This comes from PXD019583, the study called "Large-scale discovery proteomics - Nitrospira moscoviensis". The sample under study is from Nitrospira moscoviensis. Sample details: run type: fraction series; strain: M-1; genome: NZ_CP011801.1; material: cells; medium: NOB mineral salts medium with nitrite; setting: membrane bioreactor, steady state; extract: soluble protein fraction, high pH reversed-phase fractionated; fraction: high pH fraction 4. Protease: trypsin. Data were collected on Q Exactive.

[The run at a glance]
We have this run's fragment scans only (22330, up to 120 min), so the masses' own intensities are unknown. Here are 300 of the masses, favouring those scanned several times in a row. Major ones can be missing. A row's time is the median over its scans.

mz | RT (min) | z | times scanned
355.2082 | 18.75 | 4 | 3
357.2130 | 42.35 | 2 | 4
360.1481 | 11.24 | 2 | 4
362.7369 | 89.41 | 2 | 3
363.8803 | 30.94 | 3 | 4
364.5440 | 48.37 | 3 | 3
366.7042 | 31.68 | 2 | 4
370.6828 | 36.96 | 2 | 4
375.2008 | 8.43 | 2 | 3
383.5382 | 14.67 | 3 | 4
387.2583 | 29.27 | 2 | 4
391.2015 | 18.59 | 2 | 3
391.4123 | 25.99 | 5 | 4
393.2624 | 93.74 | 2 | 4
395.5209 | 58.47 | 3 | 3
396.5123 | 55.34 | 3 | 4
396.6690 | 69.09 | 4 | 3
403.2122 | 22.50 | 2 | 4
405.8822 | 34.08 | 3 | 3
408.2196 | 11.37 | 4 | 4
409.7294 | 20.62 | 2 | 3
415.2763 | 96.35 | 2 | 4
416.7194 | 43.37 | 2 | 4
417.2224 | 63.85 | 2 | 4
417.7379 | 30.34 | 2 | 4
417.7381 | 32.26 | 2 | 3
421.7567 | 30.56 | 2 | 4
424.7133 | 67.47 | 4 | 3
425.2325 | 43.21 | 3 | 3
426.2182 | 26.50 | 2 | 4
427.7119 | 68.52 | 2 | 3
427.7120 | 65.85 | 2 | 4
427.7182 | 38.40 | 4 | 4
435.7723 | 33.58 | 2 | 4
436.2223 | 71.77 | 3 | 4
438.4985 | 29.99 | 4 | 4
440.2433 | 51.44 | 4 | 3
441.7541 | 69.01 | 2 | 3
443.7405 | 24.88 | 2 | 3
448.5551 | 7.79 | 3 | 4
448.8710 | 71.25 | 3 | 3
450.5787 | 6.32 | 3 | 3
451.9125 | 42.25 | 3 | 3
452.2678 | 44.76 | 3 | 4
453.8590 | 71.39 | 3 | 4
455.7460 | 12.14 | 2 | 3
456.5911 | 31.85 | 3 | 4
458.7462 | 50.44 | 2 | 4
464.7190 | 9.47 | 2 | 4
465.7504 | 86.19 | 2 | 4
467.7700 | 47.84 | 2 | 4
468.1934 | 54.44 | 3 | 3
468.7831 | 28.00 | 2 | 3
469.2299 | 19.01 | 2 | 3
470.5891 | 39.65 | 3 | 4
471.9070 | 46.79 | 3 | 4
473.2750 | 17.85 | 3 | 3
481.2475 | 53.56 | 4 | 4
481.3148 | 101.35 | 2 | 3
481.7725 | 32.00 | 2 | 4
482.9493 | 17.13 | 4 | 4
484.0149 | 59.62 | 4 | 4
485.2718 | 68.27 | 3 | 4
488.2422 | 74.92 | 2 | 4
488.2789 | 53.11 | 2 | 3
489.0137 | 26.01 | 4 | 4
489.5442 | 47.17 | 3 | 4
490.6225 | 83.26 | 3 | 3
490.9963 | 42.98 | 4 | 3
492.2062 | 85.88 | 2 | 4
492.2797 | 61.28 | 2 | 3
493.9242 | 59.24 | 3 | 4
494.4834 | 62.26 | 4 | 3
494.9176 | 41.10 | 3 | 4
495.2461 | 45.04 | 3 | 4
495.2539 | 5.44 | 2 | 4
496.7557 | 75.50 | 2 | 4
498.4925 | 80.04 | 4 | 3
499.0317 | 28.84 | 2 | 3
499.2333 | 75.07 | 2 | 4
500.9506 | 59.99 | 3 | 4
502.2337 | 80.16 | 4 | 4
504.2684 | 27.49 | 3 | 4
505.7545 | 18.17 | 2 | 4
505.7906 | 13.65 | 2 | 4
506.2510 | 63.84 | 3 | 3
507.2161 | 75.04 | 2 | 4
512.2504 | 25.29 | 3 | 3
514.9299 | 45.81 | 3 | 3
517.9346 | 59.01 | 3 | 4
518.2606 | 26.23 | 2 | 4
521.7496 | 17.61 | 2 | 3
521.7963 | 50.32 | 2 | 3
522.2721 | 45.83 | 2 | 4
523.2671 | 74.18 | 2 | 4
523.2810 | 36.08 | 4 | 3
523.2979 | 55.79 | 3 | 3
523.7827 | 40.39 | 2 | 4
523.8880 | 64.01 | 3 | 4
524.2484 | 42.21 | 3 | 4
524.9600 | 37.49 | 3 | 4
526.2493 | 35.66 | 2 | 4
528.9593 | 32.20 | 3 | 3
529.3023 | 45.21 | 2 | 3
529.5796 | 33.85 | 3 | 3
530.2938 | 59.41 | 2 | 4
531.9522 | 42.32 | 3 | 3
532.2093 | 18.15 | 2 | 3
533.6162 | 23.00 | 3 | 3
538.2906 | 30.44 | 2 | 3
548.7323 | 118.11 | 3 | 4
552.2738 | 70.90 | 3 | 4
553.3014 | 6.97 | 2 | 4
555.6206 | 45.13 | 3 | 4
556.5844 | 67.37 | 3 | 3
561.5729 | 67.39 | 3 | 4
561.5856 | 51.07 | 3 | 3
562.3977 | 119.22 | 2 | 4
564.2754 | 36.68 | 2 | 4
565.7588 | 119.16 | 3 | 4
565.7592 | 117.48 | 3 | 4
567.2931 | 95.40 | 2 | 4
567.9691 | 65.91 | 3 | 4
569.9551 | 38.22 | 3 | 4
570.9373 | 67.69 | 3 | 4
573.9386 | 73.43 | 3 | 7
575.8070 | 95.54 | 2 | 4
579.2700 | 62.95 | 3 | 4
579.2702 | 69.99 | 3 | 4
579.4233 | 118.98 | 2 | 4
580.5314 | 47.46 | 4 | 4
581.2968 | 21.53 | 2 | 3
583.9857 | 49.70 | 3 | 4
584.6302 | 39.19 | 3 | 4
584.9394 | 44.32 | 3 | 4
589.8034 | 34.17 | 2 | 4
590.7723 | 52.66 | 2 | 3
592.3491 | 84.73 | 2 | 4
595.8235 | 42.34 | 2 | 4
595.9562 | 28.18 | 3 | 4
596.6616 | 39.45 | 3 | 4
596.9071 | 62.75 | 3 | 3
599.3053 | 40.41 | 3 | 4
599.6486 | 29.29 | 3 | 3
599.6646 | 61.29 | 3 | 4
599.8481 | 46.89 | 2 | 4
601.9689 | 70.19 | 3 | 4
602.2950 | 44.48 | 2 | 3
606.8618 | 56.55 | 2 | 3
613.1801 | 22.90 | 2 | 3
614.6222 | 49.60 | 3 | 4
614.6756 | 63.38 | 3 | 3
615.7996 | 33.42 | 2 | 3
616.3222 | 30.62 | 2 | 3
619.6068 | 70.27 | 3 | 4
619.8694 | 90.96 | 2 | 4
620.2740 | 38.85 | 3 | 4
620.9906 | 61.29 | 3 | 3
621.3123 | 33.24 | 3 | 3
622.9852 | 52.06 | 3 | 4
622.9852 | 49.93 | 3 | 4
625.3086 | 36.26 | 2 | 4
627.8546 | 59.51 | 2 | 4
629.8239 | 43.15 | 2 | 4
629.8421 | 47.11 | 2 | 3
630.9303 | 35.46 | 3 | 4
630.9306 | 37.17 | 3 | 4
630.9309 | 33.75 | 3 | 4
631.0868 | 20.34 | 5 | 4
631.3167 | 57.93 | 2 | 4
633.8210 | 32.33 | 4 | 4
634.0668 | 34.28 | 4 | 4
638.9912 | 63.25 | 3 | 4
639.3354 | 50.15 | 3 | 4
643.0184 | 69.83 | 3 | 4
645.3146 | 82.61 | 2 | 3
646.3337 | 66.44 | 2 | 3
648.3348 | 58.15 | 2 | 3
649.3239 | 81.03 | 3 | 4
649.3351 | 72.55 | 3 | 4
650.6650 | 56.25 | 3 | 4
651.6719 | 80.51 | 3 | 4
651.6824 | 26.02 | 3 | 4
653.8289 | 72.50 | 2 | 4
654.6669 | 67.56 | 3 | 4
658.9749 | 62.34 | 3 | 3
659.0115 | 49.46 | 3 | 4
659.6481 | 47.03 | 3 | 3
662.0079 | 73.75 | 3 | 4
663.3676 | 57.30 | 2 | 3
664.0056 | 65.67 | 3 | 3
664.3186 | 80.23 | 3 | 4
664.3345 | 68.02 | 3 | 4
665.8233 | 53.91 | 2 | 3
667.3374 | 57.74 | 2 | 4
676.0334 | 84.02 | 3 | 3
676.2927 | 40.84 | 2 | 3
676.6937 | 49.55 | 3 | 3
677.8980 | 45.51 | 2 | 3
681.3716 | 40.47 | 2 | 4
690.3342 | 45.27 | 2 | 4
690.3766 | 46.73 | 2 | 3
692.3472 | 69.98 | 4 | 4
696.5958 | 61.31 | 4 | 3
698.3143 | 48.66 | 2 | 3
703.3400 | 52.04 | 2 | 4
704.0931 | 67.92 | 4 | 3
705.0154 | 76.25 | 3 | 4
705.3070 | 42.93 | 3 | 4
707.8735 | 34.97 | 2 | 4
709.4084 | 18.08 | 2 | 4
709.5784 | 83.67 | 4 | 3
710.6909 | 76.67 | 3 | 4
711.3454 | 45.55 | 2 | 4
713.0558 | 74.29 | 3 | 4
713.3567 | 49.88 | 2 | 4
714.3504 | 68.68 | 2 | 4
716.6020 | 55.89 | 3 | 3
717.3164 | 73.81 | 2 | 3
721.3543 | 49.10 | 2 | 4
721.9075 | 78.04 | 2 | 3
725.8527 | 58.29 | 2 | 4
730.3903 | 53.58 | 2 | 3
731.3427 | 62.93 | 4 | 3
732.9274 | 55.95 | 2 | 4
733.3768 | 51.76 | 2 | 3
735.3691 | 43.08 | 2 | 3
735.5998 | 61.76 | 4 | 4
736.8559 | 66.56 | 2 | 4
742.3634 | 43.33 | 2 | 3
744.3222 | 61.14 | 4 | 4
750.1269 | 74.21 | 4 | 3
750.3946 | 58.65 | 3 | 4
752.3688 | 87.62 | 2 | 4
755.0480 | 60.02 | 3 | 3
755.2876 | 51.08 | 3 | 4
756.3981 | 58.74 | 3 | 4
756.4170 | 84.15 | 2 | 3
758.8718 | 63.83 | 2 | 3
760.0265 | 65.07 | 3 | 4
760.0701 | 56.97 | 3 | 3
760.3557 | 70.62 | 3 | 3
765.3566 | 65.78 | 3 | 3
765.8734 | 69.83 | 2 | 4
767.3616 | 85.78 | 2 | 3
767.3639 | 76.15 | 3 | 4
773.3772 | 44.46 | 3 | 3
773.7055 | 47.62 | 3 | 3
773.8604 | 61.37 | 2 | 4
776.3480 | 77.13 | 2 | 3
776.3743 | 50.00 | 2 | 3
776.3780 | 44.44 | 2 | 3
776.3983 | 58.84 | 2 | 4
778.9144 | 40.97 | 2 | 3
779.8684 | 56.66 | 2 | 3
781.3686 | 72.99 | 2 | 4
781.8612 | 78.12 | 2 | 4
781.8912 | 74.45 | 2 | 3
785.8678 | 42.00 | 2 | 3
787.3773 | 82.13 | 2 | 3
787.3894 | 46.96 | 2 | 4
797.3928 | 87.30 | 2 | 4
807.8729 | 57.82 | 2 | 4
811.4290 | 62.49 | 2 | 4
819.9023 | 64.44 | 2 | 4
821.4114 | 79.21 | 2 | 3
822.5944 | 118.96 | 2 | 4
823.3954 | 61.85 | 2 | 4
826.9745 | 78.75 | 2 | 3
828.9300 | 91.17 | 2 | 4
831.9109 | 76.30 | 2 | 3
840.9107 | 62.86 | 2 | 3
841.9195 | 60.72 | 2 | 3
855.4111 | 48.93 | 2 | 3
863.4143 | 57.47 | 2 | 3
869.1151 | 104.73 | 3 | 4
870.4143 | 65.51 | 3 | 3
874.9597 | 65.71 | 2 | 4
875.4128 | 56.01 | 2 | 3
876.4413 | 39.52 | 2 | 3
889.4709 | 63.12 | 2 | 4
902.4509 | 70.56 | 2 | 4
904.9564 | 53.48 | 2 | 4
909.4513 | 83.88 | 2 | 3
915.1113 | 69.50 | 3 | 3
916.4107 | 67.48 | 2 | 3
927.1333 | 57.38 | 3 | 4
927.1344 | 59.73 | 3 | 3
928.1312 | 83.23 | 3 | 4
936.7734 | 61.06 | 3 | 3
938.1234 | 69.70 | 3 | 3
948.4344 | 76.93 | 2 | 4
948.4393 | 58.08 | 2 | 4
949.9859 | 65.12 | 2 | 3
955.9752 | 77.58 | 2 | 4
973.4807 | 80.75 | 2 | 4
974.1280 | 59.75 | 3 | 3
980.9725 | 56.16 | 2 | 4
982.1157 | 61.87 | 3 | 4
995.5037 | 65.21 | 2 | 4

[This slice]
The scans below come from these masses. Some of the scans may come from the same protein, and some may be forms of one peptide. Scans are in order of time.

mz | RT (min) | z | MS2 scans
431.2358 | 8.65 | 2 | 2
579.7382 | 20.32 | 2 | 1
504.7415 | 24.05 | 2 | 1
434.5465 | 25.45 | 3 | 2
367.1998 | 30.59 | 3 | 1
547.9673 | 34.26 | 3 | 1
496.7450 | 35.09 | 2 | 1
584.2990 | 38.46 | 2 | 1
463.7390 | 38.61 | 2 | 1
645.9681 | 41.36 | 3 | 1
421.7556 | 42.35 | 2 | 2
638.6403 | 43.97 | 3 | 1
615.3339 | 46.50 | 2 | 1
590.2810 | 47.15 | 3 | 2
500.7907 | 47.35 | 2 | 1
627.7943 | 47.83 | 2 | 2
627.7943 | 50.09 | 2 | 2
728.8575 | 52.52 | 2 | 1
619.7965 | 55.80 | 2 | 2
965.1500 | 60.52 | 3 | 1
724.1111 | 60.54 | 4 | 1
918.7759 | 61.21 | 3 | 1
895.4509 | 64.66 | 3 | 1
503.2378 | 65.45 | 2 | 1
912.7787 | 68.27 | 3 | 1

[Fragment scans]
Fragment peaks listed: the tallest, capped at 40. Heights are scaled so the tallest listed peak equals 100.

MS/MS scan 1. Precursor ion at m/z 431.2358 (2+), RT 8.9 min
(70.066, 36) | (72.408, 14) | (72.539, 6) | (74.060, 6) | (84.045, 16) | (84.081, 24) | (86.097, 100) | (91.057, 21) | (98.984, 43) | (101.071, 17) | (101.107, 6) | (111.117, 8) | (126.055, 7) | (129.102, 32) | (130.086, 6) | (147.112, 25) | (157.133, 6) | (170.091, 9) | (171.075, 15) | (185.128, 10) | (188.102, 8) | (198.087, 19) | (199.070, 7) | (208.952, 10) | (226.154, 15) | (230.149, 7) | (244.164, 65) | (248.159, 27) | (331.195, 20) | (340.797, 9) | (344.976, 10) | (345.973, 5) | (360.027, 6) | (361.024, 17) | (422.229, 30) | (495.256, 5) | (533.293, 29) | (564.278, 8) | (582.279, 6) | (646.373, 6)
Peptide matches:
- QSLTTSPK	secure
Peak labels:
* 147.112 = y1
* 244.164 = y2
* 331.195 = y3
* 533.293 = y5
* 646.373 = y6
* 129.102 = y1-H2O
* 130.086 = y1-NH3
* 226.154 = y2-H2O
* 198.087 = b2-H2O
* 199.070 = b2-NH3
* 101.071 = a1
* 188.102 = a2
* 422.229 = precursor-H2O^2
* 70.066 = imm. P
* 74.060 = imm. T
* 84.045 = imm. Q-NH3
* 84.081 = imm. K-NH3
* 86.097 = imm. L/I
* 101.107 = imm. K

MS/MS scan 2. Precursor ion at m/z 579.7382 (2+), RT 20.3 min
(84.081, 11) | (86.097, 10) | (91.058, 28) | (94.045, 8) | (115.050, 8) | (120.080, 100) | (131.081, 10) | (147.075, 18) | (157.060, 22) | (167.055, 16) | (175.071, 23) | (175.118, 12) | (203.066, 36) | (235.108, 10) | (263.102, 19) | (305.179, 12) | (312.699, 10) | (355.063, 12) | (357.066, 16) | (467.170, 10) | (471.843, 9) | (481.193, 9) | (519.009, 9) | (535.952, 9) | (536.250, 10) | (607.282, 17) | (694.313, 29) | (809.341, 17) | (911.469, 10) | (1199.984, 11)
Peptide matches:
- SDFDSAC(+57.02)ASAK	secure
Peak labels:
* 305.179 = y3
* 536.250 = y5
* 607.282 = y6
* 694.313 = y7
* 809.341 = y8
* 203.066 = b2
* 175.071 = a2
* 235.108 = internal-DF-CO
* 263.102 = internal-DF
* 84.081 = imm. K-NH3
* 120.080 = imm. F

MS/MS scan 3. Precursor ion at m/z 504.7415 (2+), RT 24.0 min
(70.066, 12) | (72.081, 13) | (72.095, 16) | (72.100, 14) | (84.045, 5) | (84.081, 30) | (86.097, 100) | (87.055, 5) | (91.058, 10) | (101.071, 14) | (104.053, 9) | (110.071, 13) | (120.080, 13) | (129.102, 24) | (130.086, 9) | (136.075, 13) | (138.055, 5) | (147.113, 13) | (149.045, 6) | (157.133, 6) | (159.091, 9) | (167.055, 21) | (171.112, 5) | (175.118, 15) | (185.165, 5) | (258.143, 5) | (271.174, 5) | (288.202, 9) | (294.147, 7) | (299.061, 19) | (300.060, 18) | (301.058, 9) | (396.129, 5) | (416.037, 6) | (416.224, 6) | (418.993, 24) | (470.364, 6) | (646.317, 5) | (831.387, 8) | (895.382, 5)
Peptide matches:
- IGQTEWM(+15.99)K	secure
Peak labels:
* 147.113 = y1
* 294.147 = y2
* 895.382 = y7
* 171.112 = b2
* 129.102 = y1-H2O
* 130.086 = y1-NH3
* 646.317 = y5-CH4SO
* 271.174 = a3
* 84.045 = imm. E-H2O
* 84.081 = imm. K-NH3
* 86.097 = imm. L/I
* 101.071 = imm. Q
* 104.053 = imm. M
* 159.091 = imm. W

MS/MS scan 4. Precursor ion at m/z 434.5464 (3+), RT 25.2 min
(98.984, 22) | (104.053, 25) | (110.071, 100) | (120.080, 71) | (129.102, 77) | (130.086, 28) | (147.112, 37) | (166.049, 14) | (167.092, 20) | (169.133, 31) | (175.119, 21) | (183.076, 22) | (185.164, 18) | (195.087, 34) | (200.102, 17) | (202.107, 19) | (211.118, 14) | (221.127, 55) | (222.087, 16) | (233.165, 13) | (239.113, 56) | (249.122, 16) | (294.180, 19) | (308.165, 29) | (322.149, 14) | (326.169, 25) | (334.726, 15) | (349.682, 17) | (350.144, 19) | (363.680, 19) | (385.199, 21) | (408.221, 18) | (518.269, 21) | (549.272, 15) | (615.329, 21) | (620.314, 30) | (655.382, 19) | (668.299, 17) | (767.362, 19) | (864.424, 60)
Peptide matches:
- AQTHPVEMNFK	secure
Peak labels:
* 147.112 = y1
* 294.180 = y2
* 408.221 = y3
* 668.299 = y5
* 767.362 = y6
* 864.424 = y7
* 200.102 = b2
* 129.102 = y1-H2O
* 130.086 = y1-NH3
* 183.076 = b2-NH3
* 326.169 = internal-PVE
* 104.053 = imm. M
* 110.071 = imm. H
* 120.080 = imm. F

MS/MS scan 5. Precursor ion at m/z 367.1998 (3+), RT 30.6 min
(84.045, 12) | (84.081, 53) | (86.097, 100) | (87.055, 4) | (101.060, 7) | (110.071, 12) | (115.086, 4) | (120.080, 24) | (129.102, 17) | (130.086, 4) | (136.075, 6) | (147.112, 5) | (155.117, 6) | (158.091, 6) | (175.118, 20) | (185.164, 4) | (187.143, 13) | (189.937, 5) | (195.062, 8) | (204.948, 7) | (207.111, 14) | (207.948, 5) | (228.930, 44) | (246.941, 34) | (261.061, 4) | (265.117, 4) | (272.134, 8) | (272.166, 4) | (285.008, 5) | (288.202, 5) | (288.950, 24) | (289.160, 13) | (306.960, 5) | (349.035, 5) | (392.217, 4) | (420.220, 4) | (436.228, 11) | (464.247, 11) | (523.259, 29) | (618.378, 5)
Peptide matches:
- KTYAISFNR	secure
Peak labels:
* 175.118 = y1
* 289.160 = y2
* 436.228 = y3
* 523.259 = y4
* 464.247 = b4
* 158.091 = y1-NH3
* 272.134 = y2-NH3
* 265.117 = internal-TY
* 84.081 = imm. K-NH3
* 86.097 = imm. L/I
* 87.055 = imm. N
* 120.080 = imm. F
* 136.075 = imm. Y

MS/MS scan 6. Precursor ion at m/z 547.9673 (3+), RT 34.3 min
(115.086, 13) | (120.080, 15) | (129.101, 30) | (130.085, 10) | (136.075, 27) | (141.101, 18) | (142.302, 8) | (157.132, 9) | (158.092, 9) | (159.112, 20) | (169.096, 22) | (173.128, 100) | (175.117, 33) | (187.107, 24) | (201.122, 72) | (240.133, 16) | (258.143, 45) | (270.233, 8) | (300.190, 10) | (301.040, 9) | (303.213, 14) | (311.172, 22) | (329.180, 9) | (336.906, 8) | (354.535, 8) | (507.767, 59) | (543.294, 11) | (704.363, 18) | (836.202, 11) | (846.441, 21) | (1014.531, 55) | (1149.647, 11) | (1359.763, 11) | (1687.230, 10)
Peptide matches:
- SLVSVAAPAAAGQSEKR	secure
Peak labels:
* 175.117 = y1
* 303.213 = y2
* 704.363 = y6
* 846.441 = y8
* 1014.531 = y10
* 507.767 = y10^2
* 543.294 = y11^2
* 201.122 = b2
* 300.190 = b3
* 158.092 = y1-NH3
* 173.128 = a2
* 141.101 = internal-AP-CO
* 159.112 = internal-VS-CO
* 169.096 = internal-AP
* 187.107 = internal-VS
* 240.133 = internal-AAP
* 258.143 = internal-EK
* 311.172 = internal-AAPA
* 329.180 = internal-SVAA

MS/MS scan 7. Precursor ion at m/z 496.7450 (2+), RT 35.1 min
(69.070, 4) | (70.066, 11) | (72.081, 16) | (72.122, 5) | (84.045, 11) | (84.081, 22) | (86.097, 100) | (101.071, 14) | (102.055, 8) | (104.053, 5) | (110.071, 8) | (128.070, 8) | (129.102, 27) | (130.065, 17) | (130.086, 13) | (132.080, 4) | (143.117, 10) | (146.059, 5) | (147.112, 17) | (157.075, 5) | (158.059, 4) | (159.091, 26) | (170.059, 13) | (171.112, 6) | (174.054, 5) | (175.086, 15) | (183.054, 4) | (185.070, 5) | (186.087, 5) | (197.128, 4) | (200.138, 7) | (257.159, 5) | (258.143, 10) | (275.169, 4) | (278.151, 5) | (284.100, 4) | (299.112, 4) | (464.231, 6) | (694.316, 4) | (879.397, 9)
Relative to scan 3, this peptide measures about 15.99 Da lighter. Shared peaks include that scan's b2 and y1. Moved by the same mass: that scan's y2 to 278.151, y7 to 879.397.
Peptide matches:
- IGQTEWMK	secure
Peak labels:
* 147.112 = y1
* 278.151 = y2
* 464.231 = y3
* 694.316 = y5
* 879.397 = y7
* 171.112 = b2
* 129.102 = y1-H2O
* 130.086 = y1-NH3
* 143.117 = a2
* 186.087 = internal-GQ
* 84.045 = imm. E-H2O
* 84.081 = imm. K-NH3
* 86.097 = imm. L/I
* 101.071 = imm. Q
* 102.055 = imm. E
* 104.053 = imm. M
* 159.091 = imm. W

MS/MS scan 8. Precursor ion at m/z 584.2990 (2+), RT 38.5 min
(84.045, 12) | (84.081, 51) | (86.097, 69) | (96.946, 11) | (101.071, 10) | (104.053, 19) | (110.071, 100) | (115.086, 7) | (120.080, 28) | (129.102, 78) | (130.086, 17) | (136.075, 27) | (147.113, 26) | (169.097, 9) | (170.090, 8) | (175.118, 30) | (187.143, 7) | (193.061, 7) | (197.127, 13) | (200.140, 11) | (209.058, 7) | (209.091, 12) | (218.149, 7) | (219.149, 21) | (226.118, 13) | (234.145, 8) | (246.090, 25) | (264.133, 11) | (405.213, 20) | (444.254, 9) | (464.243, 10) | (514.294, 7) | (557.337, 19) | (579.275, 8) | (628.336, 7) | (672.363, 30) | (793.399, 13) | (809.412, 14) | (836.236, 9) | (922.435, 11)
Peptide matches:
- MNLHDLTPAR	secure
Peak labels:
* 175.118 = y1
* 444.254 = y4
* 557.337 = y5
* 672.363 = y6
* 809.412 = y7
* 405.213 = y7^2
* 246.090 = b2
* 922.435 = b8
* 169.097 = internal-PA
* 86.097 = imm. L/I
* 104.053 = imm. M
* 110.071 = imm. H

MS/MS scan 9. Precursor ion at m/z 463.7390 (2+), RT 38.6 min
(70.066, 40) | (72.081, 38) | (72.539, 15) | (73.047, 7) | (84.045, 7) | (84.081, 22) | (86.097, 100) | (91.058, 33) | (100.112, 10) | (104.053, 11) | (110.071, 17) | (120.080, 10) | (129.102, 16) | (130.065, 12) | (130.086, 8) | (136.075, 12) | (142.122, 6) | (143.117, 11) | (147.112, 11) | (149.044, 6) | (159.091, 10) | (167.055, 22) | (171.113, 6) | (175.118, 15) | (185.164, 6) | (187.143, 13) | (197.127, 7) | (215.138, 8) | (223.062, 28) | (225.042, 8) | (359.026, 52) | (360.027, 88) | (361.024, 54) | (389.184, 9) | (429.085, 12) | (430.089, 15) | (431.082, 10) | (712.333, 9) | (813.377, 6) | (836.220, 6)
Peptide matches:
- LTTSWYR	probable
Peak labels:
* 175.118 = y1
* 712.333 = y5
* 813.377 = y6
* 215.138 = b2
* 197.127 = b2-H2O
* 187.143 = a2
* 86.097 = imm. L/I
* 136.075 = imm. Y
* 159.091 = imm. W

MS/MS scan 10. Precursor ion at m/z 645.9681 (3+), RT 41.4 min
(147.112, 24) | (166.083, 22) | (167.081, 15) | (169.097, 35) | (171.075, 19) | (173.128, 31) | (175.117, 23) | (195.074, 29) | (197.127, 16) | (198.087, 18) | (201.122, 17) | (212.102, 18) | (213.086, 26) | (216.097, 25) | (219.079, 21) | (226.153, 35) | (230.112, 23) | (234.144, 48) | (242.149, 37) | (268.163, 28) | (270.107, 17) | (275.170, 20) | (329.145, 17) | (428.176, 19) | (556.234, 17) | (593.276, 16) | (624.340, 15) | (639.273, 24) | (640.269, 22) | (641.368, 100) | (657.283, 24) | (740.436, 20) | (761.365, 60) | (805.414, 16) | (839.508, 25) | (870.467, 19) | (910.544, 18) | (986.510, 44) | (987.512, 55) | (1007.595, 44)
Peptide matches: none found

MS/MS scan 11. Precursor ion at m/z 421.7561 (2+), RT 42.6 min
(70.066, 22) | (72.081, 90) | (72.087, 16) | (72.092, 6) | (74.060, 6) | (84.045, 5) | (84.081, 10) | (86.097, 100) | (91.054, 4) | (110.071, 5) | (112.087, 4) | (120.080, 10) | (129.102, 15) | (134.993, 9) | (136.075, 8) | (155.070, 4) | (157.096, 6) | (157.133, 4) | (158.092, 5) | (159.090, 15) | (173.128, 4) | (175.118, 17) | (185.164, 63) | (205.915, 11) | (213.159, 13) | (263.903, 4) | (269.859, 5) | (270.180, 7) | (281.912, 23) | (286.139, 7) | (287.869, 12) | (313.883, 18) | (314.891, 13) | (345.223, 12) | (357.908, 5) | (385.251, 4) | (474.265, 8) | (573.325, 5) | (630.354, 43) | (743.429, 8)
Peptide matches:
- VLGVELGR	secure
Peak labels:
* 175.118 = y1
* 345.223 = y3
* 474.265 = y4
* 630.354 = y6
* 213.159 = b2
* 270.180 = b3
* 158.092 = y1-NH3
* 185.164 = a2
* 129.102 = internal-GV-CO
* 157.096 = internal-GV
* 286.139 = internal-GVE
* 72.081 = imm. V
* 84.045 = imm. E-H2O
* 86.097 = imm. L/I
* 112.087 = imm. R-NH3

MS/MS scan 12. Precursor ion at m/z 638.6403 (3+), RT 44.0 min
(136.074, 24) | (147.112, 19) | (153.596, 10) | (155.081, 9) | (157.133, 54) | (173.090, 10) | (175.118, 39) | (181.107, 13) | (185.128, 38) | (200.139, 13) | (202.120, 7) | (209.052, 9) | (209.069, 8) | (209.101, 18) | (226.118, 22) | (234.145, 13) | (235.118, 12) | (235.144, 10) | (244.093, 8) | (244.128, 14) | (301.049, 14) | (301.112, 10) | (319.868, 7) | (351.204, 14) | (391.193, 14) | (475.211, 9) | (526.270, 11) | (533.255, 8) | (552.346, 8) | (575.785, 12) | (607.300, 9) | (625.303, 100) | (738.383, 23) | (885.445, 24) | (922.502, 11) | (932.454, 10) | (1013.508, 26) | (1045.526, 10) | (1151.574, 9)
Peptide matches:
- LAEEGTYHQFIPHTDR	secure
Peak labels:
* 175.118 = y1
* 391.193 = y3
* 625.303 = y5
* 738.383 = y6
* 885.445 = y7
* 1013.508 = y8
* 575.785 = y9^2
* 185.128 = b2
* 607.300 = y5-H2O
* 157.133 = a2
* 235.118 = internal-PH
* 526.270 = internal-HQFI
* 136.074 = imm. Y

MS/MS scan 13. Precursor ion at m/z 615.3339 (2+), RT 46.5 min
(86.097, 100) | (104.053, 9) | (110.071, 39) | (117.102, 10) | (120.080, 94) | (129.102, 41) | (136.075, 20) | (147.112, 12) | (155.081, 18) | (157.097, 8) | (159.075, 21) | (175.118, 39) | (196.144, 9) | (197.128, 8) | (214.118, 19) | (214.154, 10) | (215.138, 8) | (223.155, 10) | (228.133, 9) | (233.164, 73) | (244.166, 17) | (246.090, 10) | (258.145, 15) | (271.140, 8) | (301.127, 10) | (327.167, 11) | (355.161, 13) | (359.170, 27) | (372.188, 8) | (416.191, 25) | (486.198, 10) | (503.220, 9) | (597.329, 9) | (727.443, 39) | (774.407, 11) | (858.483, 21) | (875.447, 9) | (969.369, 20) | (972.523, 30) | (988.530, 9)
Peptide matches:
- TGVNMLPATVAR	probable
Peak labels:
* 175.118 = y1
* 727.443 = y7
* 858.483 = y8
* 972.523 = y9
* 159.075 = b2
* 258.145 = b3
* 372.188 = b4
* 503.220 = b5
* 597.329 = y6-NH3
* 355.161 = b4-NH3
* 486.198 = b5-NH3
* 271.140 = internal-GVN
* 359.170 = internal-NML
* 86.097 = imm. L/I
* 104.053 = imm. M

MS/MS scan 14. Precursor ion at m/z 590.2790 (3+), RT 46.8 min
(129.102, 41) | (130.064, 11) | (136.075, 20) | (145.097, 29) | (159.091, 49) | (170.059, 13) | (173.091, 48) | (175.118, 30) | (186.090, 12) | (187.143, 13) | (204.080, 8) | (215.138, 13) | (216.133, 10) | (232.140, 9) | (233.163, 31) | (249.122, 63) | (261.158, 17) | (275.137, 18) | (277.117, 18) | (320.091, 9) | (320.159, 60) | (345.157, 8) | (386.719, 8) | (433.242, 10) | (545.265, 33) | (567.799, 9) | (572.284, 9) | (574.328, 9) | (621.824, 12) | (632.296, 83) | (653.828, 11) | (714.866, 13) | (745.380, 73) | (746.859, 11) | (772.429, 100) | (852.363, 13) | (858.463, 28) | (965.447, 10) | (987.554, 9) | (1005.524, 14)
Peptide matches:
- FEWGDM(+15.99)SKPTTLQGR	secure
Peak labels:
* 175.118 = y1
* 232.140 = y2
* 574.328 = y5
* 772.429 = y7
* 386.719 = y7^2
* 987.554 = y9
* 567.799 = y10^2
* 653.828 = y12^2
* 746.859 = y13^2
* 277.117 = b2
* 621.824 = y12-CH4SO^2
* 714.866 = y13-CH4SO^2
* 249.122 = a2
* 320.091 = internal-GDM(+15.99)
* 159.091 = imm. W
Probably mixed in: TAFLISPGSER (2+, m/z 589.31): b2 173.091, b3 320.159, b4 433.242, y5 545.265, y6 632.296, y7 745.380, y8 858.463

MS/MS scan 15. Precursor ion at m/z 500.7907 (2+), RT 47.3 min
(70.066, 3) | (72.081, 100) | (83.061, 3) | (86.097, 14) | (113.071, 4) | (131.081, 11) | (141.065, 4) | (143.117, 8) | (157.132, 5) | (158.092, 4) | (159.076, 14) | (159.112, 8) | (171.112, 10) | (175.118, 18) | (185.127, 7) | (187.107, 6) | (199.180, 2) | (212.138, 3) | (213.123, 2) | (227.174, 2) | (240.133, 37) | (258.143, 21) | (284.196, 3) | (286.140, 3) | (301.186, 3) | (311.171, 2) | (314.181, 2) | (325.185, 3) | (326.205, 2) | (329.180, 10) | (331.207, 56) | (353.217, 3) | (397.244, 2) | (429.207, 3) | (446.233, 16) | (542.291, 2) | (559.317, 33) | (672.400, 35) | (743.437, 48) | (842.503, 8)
Peptide matches:
- ASVALLDGVR	secure
Peak labels:
* 175.118 = y1
* 331.207 = y3
* 446.233 = y4
* 559.317 = y5
* 672.400 = y6
* 743.437 = y7
* 842.503 = y8
* 159.076 = b2
* 258.143 = b3
* 329.180 = b4
* 158.092 = y1-NH3
* 314.181 = y3-NH3
* 429.207 = y4-NH3
* 542.291 = y5-NH3
* 141.065 = b2-H2O
* 240.133 = b3-H2O
* 311.171 = b4-H2O
* 131.081 = a2
* 301.186 = a4
* 143.117 = internal-VA-CO
* 157.132 = internal-AL-CO
* 159.112 = internal-SV-CO
* 171.112 = internal-VA
* 185.127 = internal-AL
* 187.107 = internal-SV
* 199.180 = internal-LL-CO
* 227.174 = internal-LL
* 284.196 = internal-VAL
* 286.140 = internal-LDG
* 72.081 = imm. V
* 86.097 = imm. L/I

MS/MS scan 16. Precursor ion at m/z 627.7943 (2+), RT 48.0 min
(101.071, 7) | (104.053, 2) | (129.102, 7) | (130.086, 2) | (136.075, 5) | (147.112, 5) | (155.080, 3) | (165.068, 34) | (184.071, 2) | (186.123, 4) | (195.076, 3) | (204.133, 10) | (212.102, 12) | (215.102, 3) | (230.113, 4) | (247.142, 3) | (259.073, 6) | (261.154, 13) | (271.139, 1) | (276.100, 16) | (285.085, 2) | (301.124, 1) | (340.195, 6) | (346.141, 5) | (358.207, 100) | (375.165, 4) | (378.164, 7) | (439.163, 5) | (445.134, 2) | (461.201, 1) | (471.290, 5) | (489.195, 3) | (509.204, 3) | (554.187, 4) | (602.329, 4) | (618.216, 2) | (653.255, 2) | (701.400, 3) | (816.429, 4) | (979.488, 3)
Peptide matches:
- M(+15.99)QYDVMIPGGK	secure
Peak labels:
* 147.112 = y1
* 204.133 = y2
* 261.154 = y3
* 358.207 = y4
* 471.290 = y5
* 602.329 = y6
* 701.400 = y7
* 816.429 = y8
* 979.488 = y9
* 276.100 = b2
* 439.163 = b3
* 554.187 = b4
* 653.255 = b5
* 129.102 = y1-H2O
* 130.086 = y1-NH3
* 186.123 = y2-H2O
* 340.195 = y4-H2O
* 212.102 = b2-CH4SO
* 259.073 = b2-NH3
* 375.165 = b3-CH4SO
* 155.080 = internal-PG
* 215.102 = internal-DV
* 346.141 = internal-DVM
* 378.164 = internal-YDV
* 509.204 = internal-YDVM
* 101.071 = imm. Q
* 104.053 = imm. M
* 136.075 = imm. Y

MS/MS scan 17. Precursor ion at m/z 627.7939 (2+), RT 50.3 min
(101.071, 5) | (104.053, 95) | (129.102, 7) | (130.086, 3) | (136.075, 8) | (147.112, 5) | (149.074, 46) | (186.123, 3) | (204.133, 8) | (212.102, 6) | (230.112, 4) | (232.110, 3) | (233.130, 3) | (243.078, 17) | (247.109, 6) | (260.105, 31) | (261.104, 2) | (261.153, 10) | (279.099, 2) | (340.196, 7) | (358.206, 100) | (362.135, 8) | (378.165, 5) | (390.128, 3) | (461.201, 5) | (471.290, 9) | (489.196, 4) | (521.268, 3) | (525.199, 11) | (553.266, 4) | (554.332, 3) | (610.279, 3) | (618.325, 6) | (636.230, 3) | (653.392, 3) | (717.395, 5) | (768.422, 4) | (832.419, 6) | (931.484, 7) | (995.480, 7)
The same precursor as scan 16, but 2 min later. A modification may sit on another residue here, which would move the fragments between the two sites. Shared peaks include that scan's y1, y2, y3, y4 and y5.
Peptide matches:
- MQYDVM(+15.99)IPGGK	secure
Peak labels:
* 147.112 = y1
* 204.133 = y2
* 261.153 = y3
* 358.206 = y4
* 471.290 = y5
* 618.325 = y6
* 717.395 = y7
* 832.419 = y8
* 995.480 = y9
* 260.105 = b2
* 129.102 = y1-H2O
* 130.086 = y1-NH3
* 186.123 = y2-H2O
* 340.196 = y4-H2O
* 653.392 = y7-CH4SO
* 768.422 = y8-CH4SO
* 931.484 = y9-CH4SO
* 553.266 = y10-H2O^2
* 243.078 = b2-NH3
* 232.110 = a2
* 212.102 = internal-PGG
* 247.109 = internal-VM(+15.99)
* 279.099 = internal-YD
* 362.135 = internal-DVM(+15.99)
* 378.165 = internal-YDV
* 525.199 = internal-YDVM(+15.99)
* 101.071 = imm. Q
* 104.053 = imm. M
* 136.075 = imm. Y

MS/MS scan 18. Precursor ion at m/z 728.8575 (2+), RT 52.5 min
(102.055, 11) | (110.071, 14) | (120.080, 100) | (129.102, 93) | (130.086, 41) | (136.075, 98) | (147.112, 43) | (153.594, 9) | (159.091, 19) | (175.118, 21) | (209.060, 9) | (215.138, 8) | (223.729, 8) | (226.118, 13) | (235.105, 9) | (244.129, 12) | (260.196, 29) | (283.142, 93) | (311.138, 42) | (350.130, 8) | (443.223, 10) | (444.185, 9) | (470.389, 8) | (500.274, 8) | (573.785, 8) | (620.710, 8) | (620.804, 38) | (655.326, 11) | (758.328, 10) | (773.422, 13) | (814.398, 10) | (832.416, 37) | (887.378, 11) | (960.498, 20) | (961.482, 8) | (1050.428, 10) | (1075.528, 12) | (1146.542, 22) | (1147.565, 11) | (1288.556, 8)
Peptide matches:
- FYADKGAWEELK	secure
Peak labels:
* 147.112 = y1
* 260.196 = y2
* 832.416 = y7
* 960.498 = y8
* 1075.528 = y9
* 573.785 = y10^2
* 655.326 = y11^2
* 311.138 = b2
* 129.102 = y1-H2O
* 130.086 = y1-NH3
* 500.274 = y4-H2O
* 814.398 = y7-H2O
* 283.142 = a2
* 235.105 = internal-YA
* 244.129 = internal-DK
* 350.130 = internal-YAD
* 444.185 = internal-GAWE
* 102.055 = imm. E
* 120.080 = imm. F
* 136.075 = imm. Y
* 159.091 = imm. W

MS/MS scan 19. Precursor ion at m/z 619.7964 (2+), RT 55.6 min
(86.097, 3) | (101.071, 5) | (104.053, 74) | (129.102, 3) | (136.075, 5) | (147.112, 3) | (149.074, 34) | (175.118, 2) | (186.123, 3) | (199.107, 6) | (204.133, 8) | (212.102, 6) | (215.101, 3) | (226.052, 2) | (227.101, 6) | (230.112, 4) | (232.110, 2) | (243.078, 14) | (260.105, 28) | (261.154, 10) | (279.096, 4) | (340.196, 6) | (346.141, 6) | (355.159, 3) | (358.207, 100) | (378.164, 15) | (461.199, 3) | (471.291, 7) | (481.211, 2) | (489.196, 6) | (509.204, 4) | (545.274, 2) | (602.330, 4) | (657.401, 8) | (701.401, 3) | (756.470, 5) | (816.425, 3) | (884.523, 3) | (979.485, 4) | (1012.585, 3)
Relative to scan 17, the neutral mass is about 16.00 Da lighter. The peaks in common include that scan's b2, y1, y2, y3, y4 and y5. Moved by the same mass: scan 17's y6 to 602.330, y7 to 701.401, y8 to 816.425, y9 to 979.485.
Peptide matches:
- MQYDVMIPGGK	secure
Peak labels:
* 147.112 = y1
* 204.133 = y2
* 261.154 = y3
* 358.207 = y4
* 471.291 = y5
* 602.330 = y6
* 701.401 = y7
* 816.425 = y8
* 979.485 = y9
* 260.105 = b2
* 129.102 = y1-H2O
* 186.123 = y2-H2O
* 340.196 = y4-H2O
* 545.274 = y10-H2O^2
* 243.078 = b2-NH3
* 232.110 = a2
* 212.102 = internal-PGG
* 215.101 = internal-DV
* 279.096 = internal-YD
* 346.141 = internal-DVM
* 378.164 = internal-YDV
* 509.204 = internal-YDVM
* 86.097 = imm. L/I
* 101.071 = imm. Q
* 104.053 = imm. M
* 136.075 = imm. Y

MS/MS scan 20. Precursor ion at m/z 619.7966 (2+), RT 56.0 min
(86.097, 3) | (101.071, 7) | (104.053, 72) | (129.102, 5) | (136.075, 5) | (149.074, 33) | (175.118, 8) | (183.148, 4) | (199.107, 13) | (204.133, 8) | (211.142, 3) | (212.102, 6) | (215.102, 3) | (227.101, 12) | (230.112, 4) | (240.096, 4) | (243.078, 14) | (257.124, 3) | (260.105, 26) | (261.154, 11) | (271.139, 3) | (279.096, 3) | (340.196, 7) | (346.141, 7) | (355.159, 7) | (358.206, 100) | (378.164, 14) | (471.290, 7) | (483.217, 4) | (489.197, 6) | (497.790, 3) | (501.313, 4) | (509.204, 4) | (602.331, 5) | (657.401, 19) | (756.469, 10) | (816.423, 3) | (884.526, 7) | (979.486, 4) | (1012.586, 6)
Same precursor as scan 19 and at about the same time. The peaks in common include that scan's b2, y2, y3, y4, y5, y6, y8 and y9.
Peptide matches:
- MQYDVMIPGGK	secure
Peak labels:
* 204.133 = y2
* 261.154 = y3
* 358.206 = y4
* 471.290 = y5
* 602.331 = y6
* 816.423 = y8
* 979.486 = y9
* 260.105 = b2
* 129.102 = y1-H2O
* 340.196 = y4-H2O
* 243.078 = b2-NH3
* 183.148 = internal-IP-CO
* 211.142 = internal-IP
* 212.102 = internal-PGG
* 215.102 = internal-DV
* 279.096 = internal-YD
* 346.141 = internal-DVM
* 378.164 = internal-YDV
* 509.204 = internal-YDVM
* 86.097 = imm. L/I
* 101.071 = imm. Q
* 104.053 = imm. M
* 136.075 = imm. Y

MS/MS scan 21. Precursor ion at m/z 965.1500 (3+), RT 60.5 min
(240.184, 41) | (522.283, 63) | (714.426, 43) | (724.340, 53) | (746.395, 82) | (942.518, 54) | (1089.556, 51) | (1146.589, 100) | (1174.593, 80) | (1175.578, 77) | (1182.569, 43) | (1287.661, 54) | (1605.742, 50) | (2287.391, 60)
Peptide matches:
- RLGYQQPVTMISADDAGPYDRPNISK as its M+1 isotope	probable
Peak labels:
* 714.426 = y6
* 1089.556 = y9
* 1146.589 = y10
* 724.340 = y13^2
* 1605.742 = y15
* 746.395 = b6
* 942.518 = b8
* 522.283 = b9^2
* 1174.593 = b10

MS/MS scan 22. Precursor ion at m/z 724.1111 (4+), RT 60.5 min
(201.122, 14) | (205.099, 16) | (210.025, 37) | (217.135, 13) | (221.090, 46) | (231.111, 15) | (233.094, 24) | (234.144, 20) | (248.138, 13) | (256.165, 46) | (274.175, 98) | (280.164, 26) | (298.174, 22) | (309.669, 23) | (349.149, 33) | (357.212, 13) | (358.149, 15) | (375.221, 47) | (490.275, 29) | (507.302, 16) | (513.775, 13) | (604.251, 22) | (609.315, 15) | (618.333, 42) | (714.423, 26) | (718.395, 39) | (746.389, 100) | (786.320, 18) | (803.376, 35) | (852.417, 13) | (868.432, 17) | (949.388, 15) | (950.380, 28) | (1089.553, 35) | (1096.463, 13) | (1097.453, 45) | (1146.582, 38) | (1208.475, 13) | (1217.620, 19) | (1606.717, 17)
Peptide matches:
- RLGYQQPVTMISADDAGPYDRPNISK as its M+1 isotope	probable
Peak labels:
* 234.144 = y2
* 714.423 = y6
* 1089.553 = y9
* 1146.582 = y10
* 1217.620 = y11
* 609.315 = y11^2
* 803.376 = y15^2
* 490.275 = b4
* 618.333 = b5
* 309.669 = b5^2
* 746.389 = b6
* 718.395 = a6
* 280.164 = internal-PVT-H2O
* 298.174 = internal-PVT
* 349.149 = internal-GYQ

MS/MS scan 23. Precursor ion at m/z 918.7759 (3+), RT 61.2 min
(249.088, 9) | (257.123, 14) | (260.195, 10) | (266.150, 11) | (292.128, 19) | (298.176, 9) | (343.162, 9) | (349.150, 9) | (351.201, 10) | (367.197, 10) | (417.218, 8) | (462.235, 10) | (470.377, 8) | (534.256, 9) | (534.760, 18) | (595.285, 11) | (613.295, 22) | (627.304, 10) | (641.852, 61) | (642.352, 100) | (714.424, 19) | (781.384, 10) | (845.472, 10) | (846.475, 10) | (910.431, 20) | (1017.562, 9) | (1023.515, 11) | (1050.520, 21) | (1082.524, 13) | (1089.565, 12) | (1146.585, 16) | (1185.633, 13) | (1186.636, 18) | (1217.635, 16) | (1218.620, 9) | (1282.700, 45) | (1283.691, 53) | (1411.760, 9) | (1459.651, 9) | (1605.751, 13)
Peptide matches:
- LGYQQPVTM(+15.99)ISADDAGPYDRPNISK as its M+2 isotope	probable
Peak labels:
* 714.424 = y6
* 1089.565 = y9
* 1146.585 = y10
* 1217.635 = y11
* 1605.751 = y15
* 462.235 = b4

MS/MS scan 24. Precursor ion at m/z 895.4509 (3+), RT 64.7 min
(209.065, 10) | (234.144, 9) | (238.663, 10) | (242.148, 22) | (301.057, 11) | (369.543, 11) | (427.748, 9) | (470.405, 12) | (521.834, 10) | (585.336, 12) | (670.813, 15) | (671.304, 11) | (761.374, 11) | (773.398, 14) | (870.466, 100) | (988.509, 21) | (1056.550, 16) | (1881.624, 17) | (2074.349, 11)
Peptide matches: none found

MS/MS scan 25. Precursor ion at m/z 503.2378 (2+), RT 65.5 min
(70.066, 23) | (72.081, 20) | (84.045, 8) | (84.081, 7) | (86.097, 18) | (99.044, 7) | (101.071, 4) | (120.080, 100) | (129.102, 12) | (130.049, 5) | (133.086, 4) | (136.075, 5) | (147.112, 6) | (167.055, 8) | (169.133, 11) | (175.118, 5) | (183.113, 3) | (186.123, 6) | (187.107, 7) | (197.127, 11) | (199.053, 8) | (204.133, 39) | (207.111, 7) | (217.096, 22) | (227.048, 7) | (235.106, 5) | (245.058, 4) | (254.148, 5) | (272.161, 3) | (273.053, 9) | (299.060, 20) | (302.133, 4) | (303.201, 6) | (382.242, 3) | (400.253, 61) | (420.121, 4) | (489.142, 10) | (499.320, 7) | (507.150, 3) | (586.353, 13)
Peptide matches:
- C(+39.99)EFSVPVGK	favoured
Peak labels:
* 147.112 = y1
* 204.133 = y2
* 303.201 = y3
* 400.253 = y4
* 499.320 = y5
* 586.353 = y6
* 273.053 = b2
* 420.121 = b3
* 507.150 = b4
* 129.102 = y1-H2O
* 186.123 = y2-H2O
* 187.107 = y2-NH3
* 382.242 = y4-H2O
* 489.142 = b4-H2O
* 245.058 = a2
* 169.133 = internal-VP-CO
* 197.127 = internal-VP
* 207.111 = internal-FS-CO
* 217.096 = internal-FS-H2O
* 235.106 = internal-FS
* 254.148 = internal-PVG
* 70.066 = imm. P
* 72.081 = imm. V
* 84.045 = imm. E-H2O
* 84.081 = imm. K-NH3
* 120.080 = imm. F

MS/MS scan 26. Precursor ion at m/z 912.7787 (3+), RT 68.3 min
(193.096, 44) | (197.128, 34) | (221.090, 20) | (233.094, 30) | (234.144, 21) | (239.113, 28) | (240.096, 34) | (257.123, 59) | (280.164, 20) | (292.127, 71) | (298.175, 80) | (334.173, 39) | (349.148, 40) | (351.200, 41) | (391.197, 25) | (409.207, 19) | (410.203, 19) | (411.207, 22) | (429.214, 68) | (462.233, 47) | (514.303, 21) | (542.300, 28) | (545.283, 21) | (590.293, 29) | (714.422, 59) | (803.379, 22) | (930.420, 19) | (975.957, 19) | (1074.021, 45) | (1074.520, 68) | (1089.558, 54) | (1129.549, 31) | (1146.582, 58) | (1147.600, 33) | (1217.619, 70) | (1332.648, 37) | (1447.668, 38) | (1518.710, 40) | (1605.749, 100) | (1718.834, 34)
Peptide matches:
- LGYQQPVTMISADDAGPYDRPNISK	secure
Peak labels:
* 234.144 = y2
* 714.422 = y6
* 1089.558 = y9
* 545.283 = y9^2
* 1146.582 = y10
* 1217.619 = y11
* 1332.648 = y12
* 1447.668 = y13
* 1518.710 = y14
* 1605.749 = y15
* 803.379 = y15^2
* 1718.834 = y16
* 975.957 = y18^2
* 1074.021 = y20^2
* 334.173 = b3
* 462.233 = b4
* 590.293 = b5
* 1129.549 = y10-NH3
* 193.096 = internal-GY-CO
* 197.128 = internal-PV
* 221.090 = internal-GY
* 233.094 = internal-TM
* 257.123 = internal-QQ
* 280.164 = internal-PVT-H2O
* 292.127 = internal-YQ
* 298.175 = internal-PVT
* 349.148 = internal-GYQ
* 429.214 = internal-PVTM
* 542.300 = internal-PVTMI
* 1074.520 = y20^2 iso1

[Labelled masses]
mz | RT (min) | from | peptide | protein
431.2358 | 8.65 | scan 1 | QSLTTSPK | Uncharacterized protein (A0A0K2GIZ3)
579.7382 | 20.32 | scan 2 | SDFDSAC(+57.02)ASAK | Uncharacterized protein (A0A0K2GIZ3)
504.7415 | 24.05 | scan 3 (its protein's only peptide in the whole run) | IGQTEWM(+15.99)K | Methylene-tetrahydrofolate reductase C-terminal-like domain-containing protein (A0A0K2G830) (rests on one peptide)
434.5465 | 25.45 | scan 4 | AQTHPVEMNFK | zwf1
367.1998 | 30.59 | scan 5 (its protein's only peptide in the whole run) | KTYAISFNR | CopG-like ribbon-helix-helix domain-containing protein (A0A0K2GHS4) (rests on one peptide)
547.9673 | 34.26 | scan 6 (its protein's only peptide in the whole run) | SLVSVAAPAAAGQSEKR | Helix-hairpin-helix DNA-binding motif class 1 domain-containing protein (A0A0K2GB97) (rests on one peptide)
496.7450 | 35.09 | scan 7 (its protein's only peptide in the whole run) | IGQTEWMK | Methylene-tetrahydrofolate reductase C-terminal-like domain-containing protein (A0A0K2G830) (rests on one peptide)
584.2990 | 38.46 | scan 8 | MNLHDLTPAR | rplO
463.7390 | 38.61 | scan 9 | LTTSWYR | nuoD
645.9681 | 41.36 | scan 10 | no label | -
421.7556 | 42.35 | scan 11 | VLGVELGR | Ferredoxin--NAD(+) reductase (A0A0K2GA10)
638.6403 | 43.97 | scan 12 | LAEEGTYHQFIPHTDR | nuoD
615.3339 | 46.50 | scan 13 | TGVNMLPATVAR | dapA
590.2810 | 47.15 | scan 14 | FEWGDM(+15.99)SKPTTLQGR | Uncharacterized protein (A0A0K2GIZ3)
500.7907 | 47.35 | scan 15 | ASVALLDGVR | frr
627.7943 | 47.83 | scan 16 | M(+15.99)QYDVMIPGGK | Uncharacterized protein (A0A0K2GIZ3)
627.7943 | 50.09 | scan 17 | MQYDVM(+15.99)IPGGK | Uncharacterized protein (A0A0K2GIZ3)
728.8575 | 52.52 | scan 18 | FYADKGAWEELK | Uncharacterized protein (A0A0K2GIZ3)
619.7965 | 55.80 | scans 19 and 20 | MQYDVMIPGGK | Uncharacterized protein (A0A0K2GIZ3)
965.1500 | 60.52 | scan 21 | RLGYQQPVTMISADDAGPYDRPNISK as its M+1 isotope | Ferredoxin--NAD(+) reductase (A0A0K2GA10)
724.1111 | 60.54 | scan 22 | RLGYQQPVTMISADDAGPYDRPNISK as its M+1 isotope | Ferredoxin--NAD(+) reductase (A0A0K2GA10)
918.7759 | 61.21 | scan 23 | LGYQQPVTM(+15.99)ISADDAGPYDRPNISK as its M+2 isotope | Ferredoxin--NAD(+) reductase (A0A0K2GA10)
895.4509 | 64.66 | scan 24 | no label | -
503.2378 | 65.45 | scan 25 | C(+39.99)EFSVPVGK (uncertain) | nuoD, if the peptide is right
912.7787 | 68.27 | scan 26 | LGYQQPVTMISADDAGPYDRPNISK | Ferredoxin--NAD(+) reductase (A0A0K2GA10)

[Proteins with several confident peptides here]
- Scans 1, 2, 14, 16, 17, 18, 19 and 20: 5 peptides of Uncharacterized protein (NITMOv2_4475, A0A0K2GIZ3). These scans cover residues 34-48, 87-98, 167-185 and 192-202 of its 218 residues.
- Scans 9 and 12: 2 peptides of NADH-quinone oxidoreductase subunit D (nuoD, A0A0K2G6W7). These scans cover residues 74-89 and 173-179 of its 414 residues. Scan 25 may belong here too.
- Scans 11, 21, 22, 23 and 26: 3 peptides of Ferredoxin--NAD(+) reductase (NITMOv2_1384, A0A0K2GA10). These scans cover residues 149-174 and 309-316 of its 519 residues.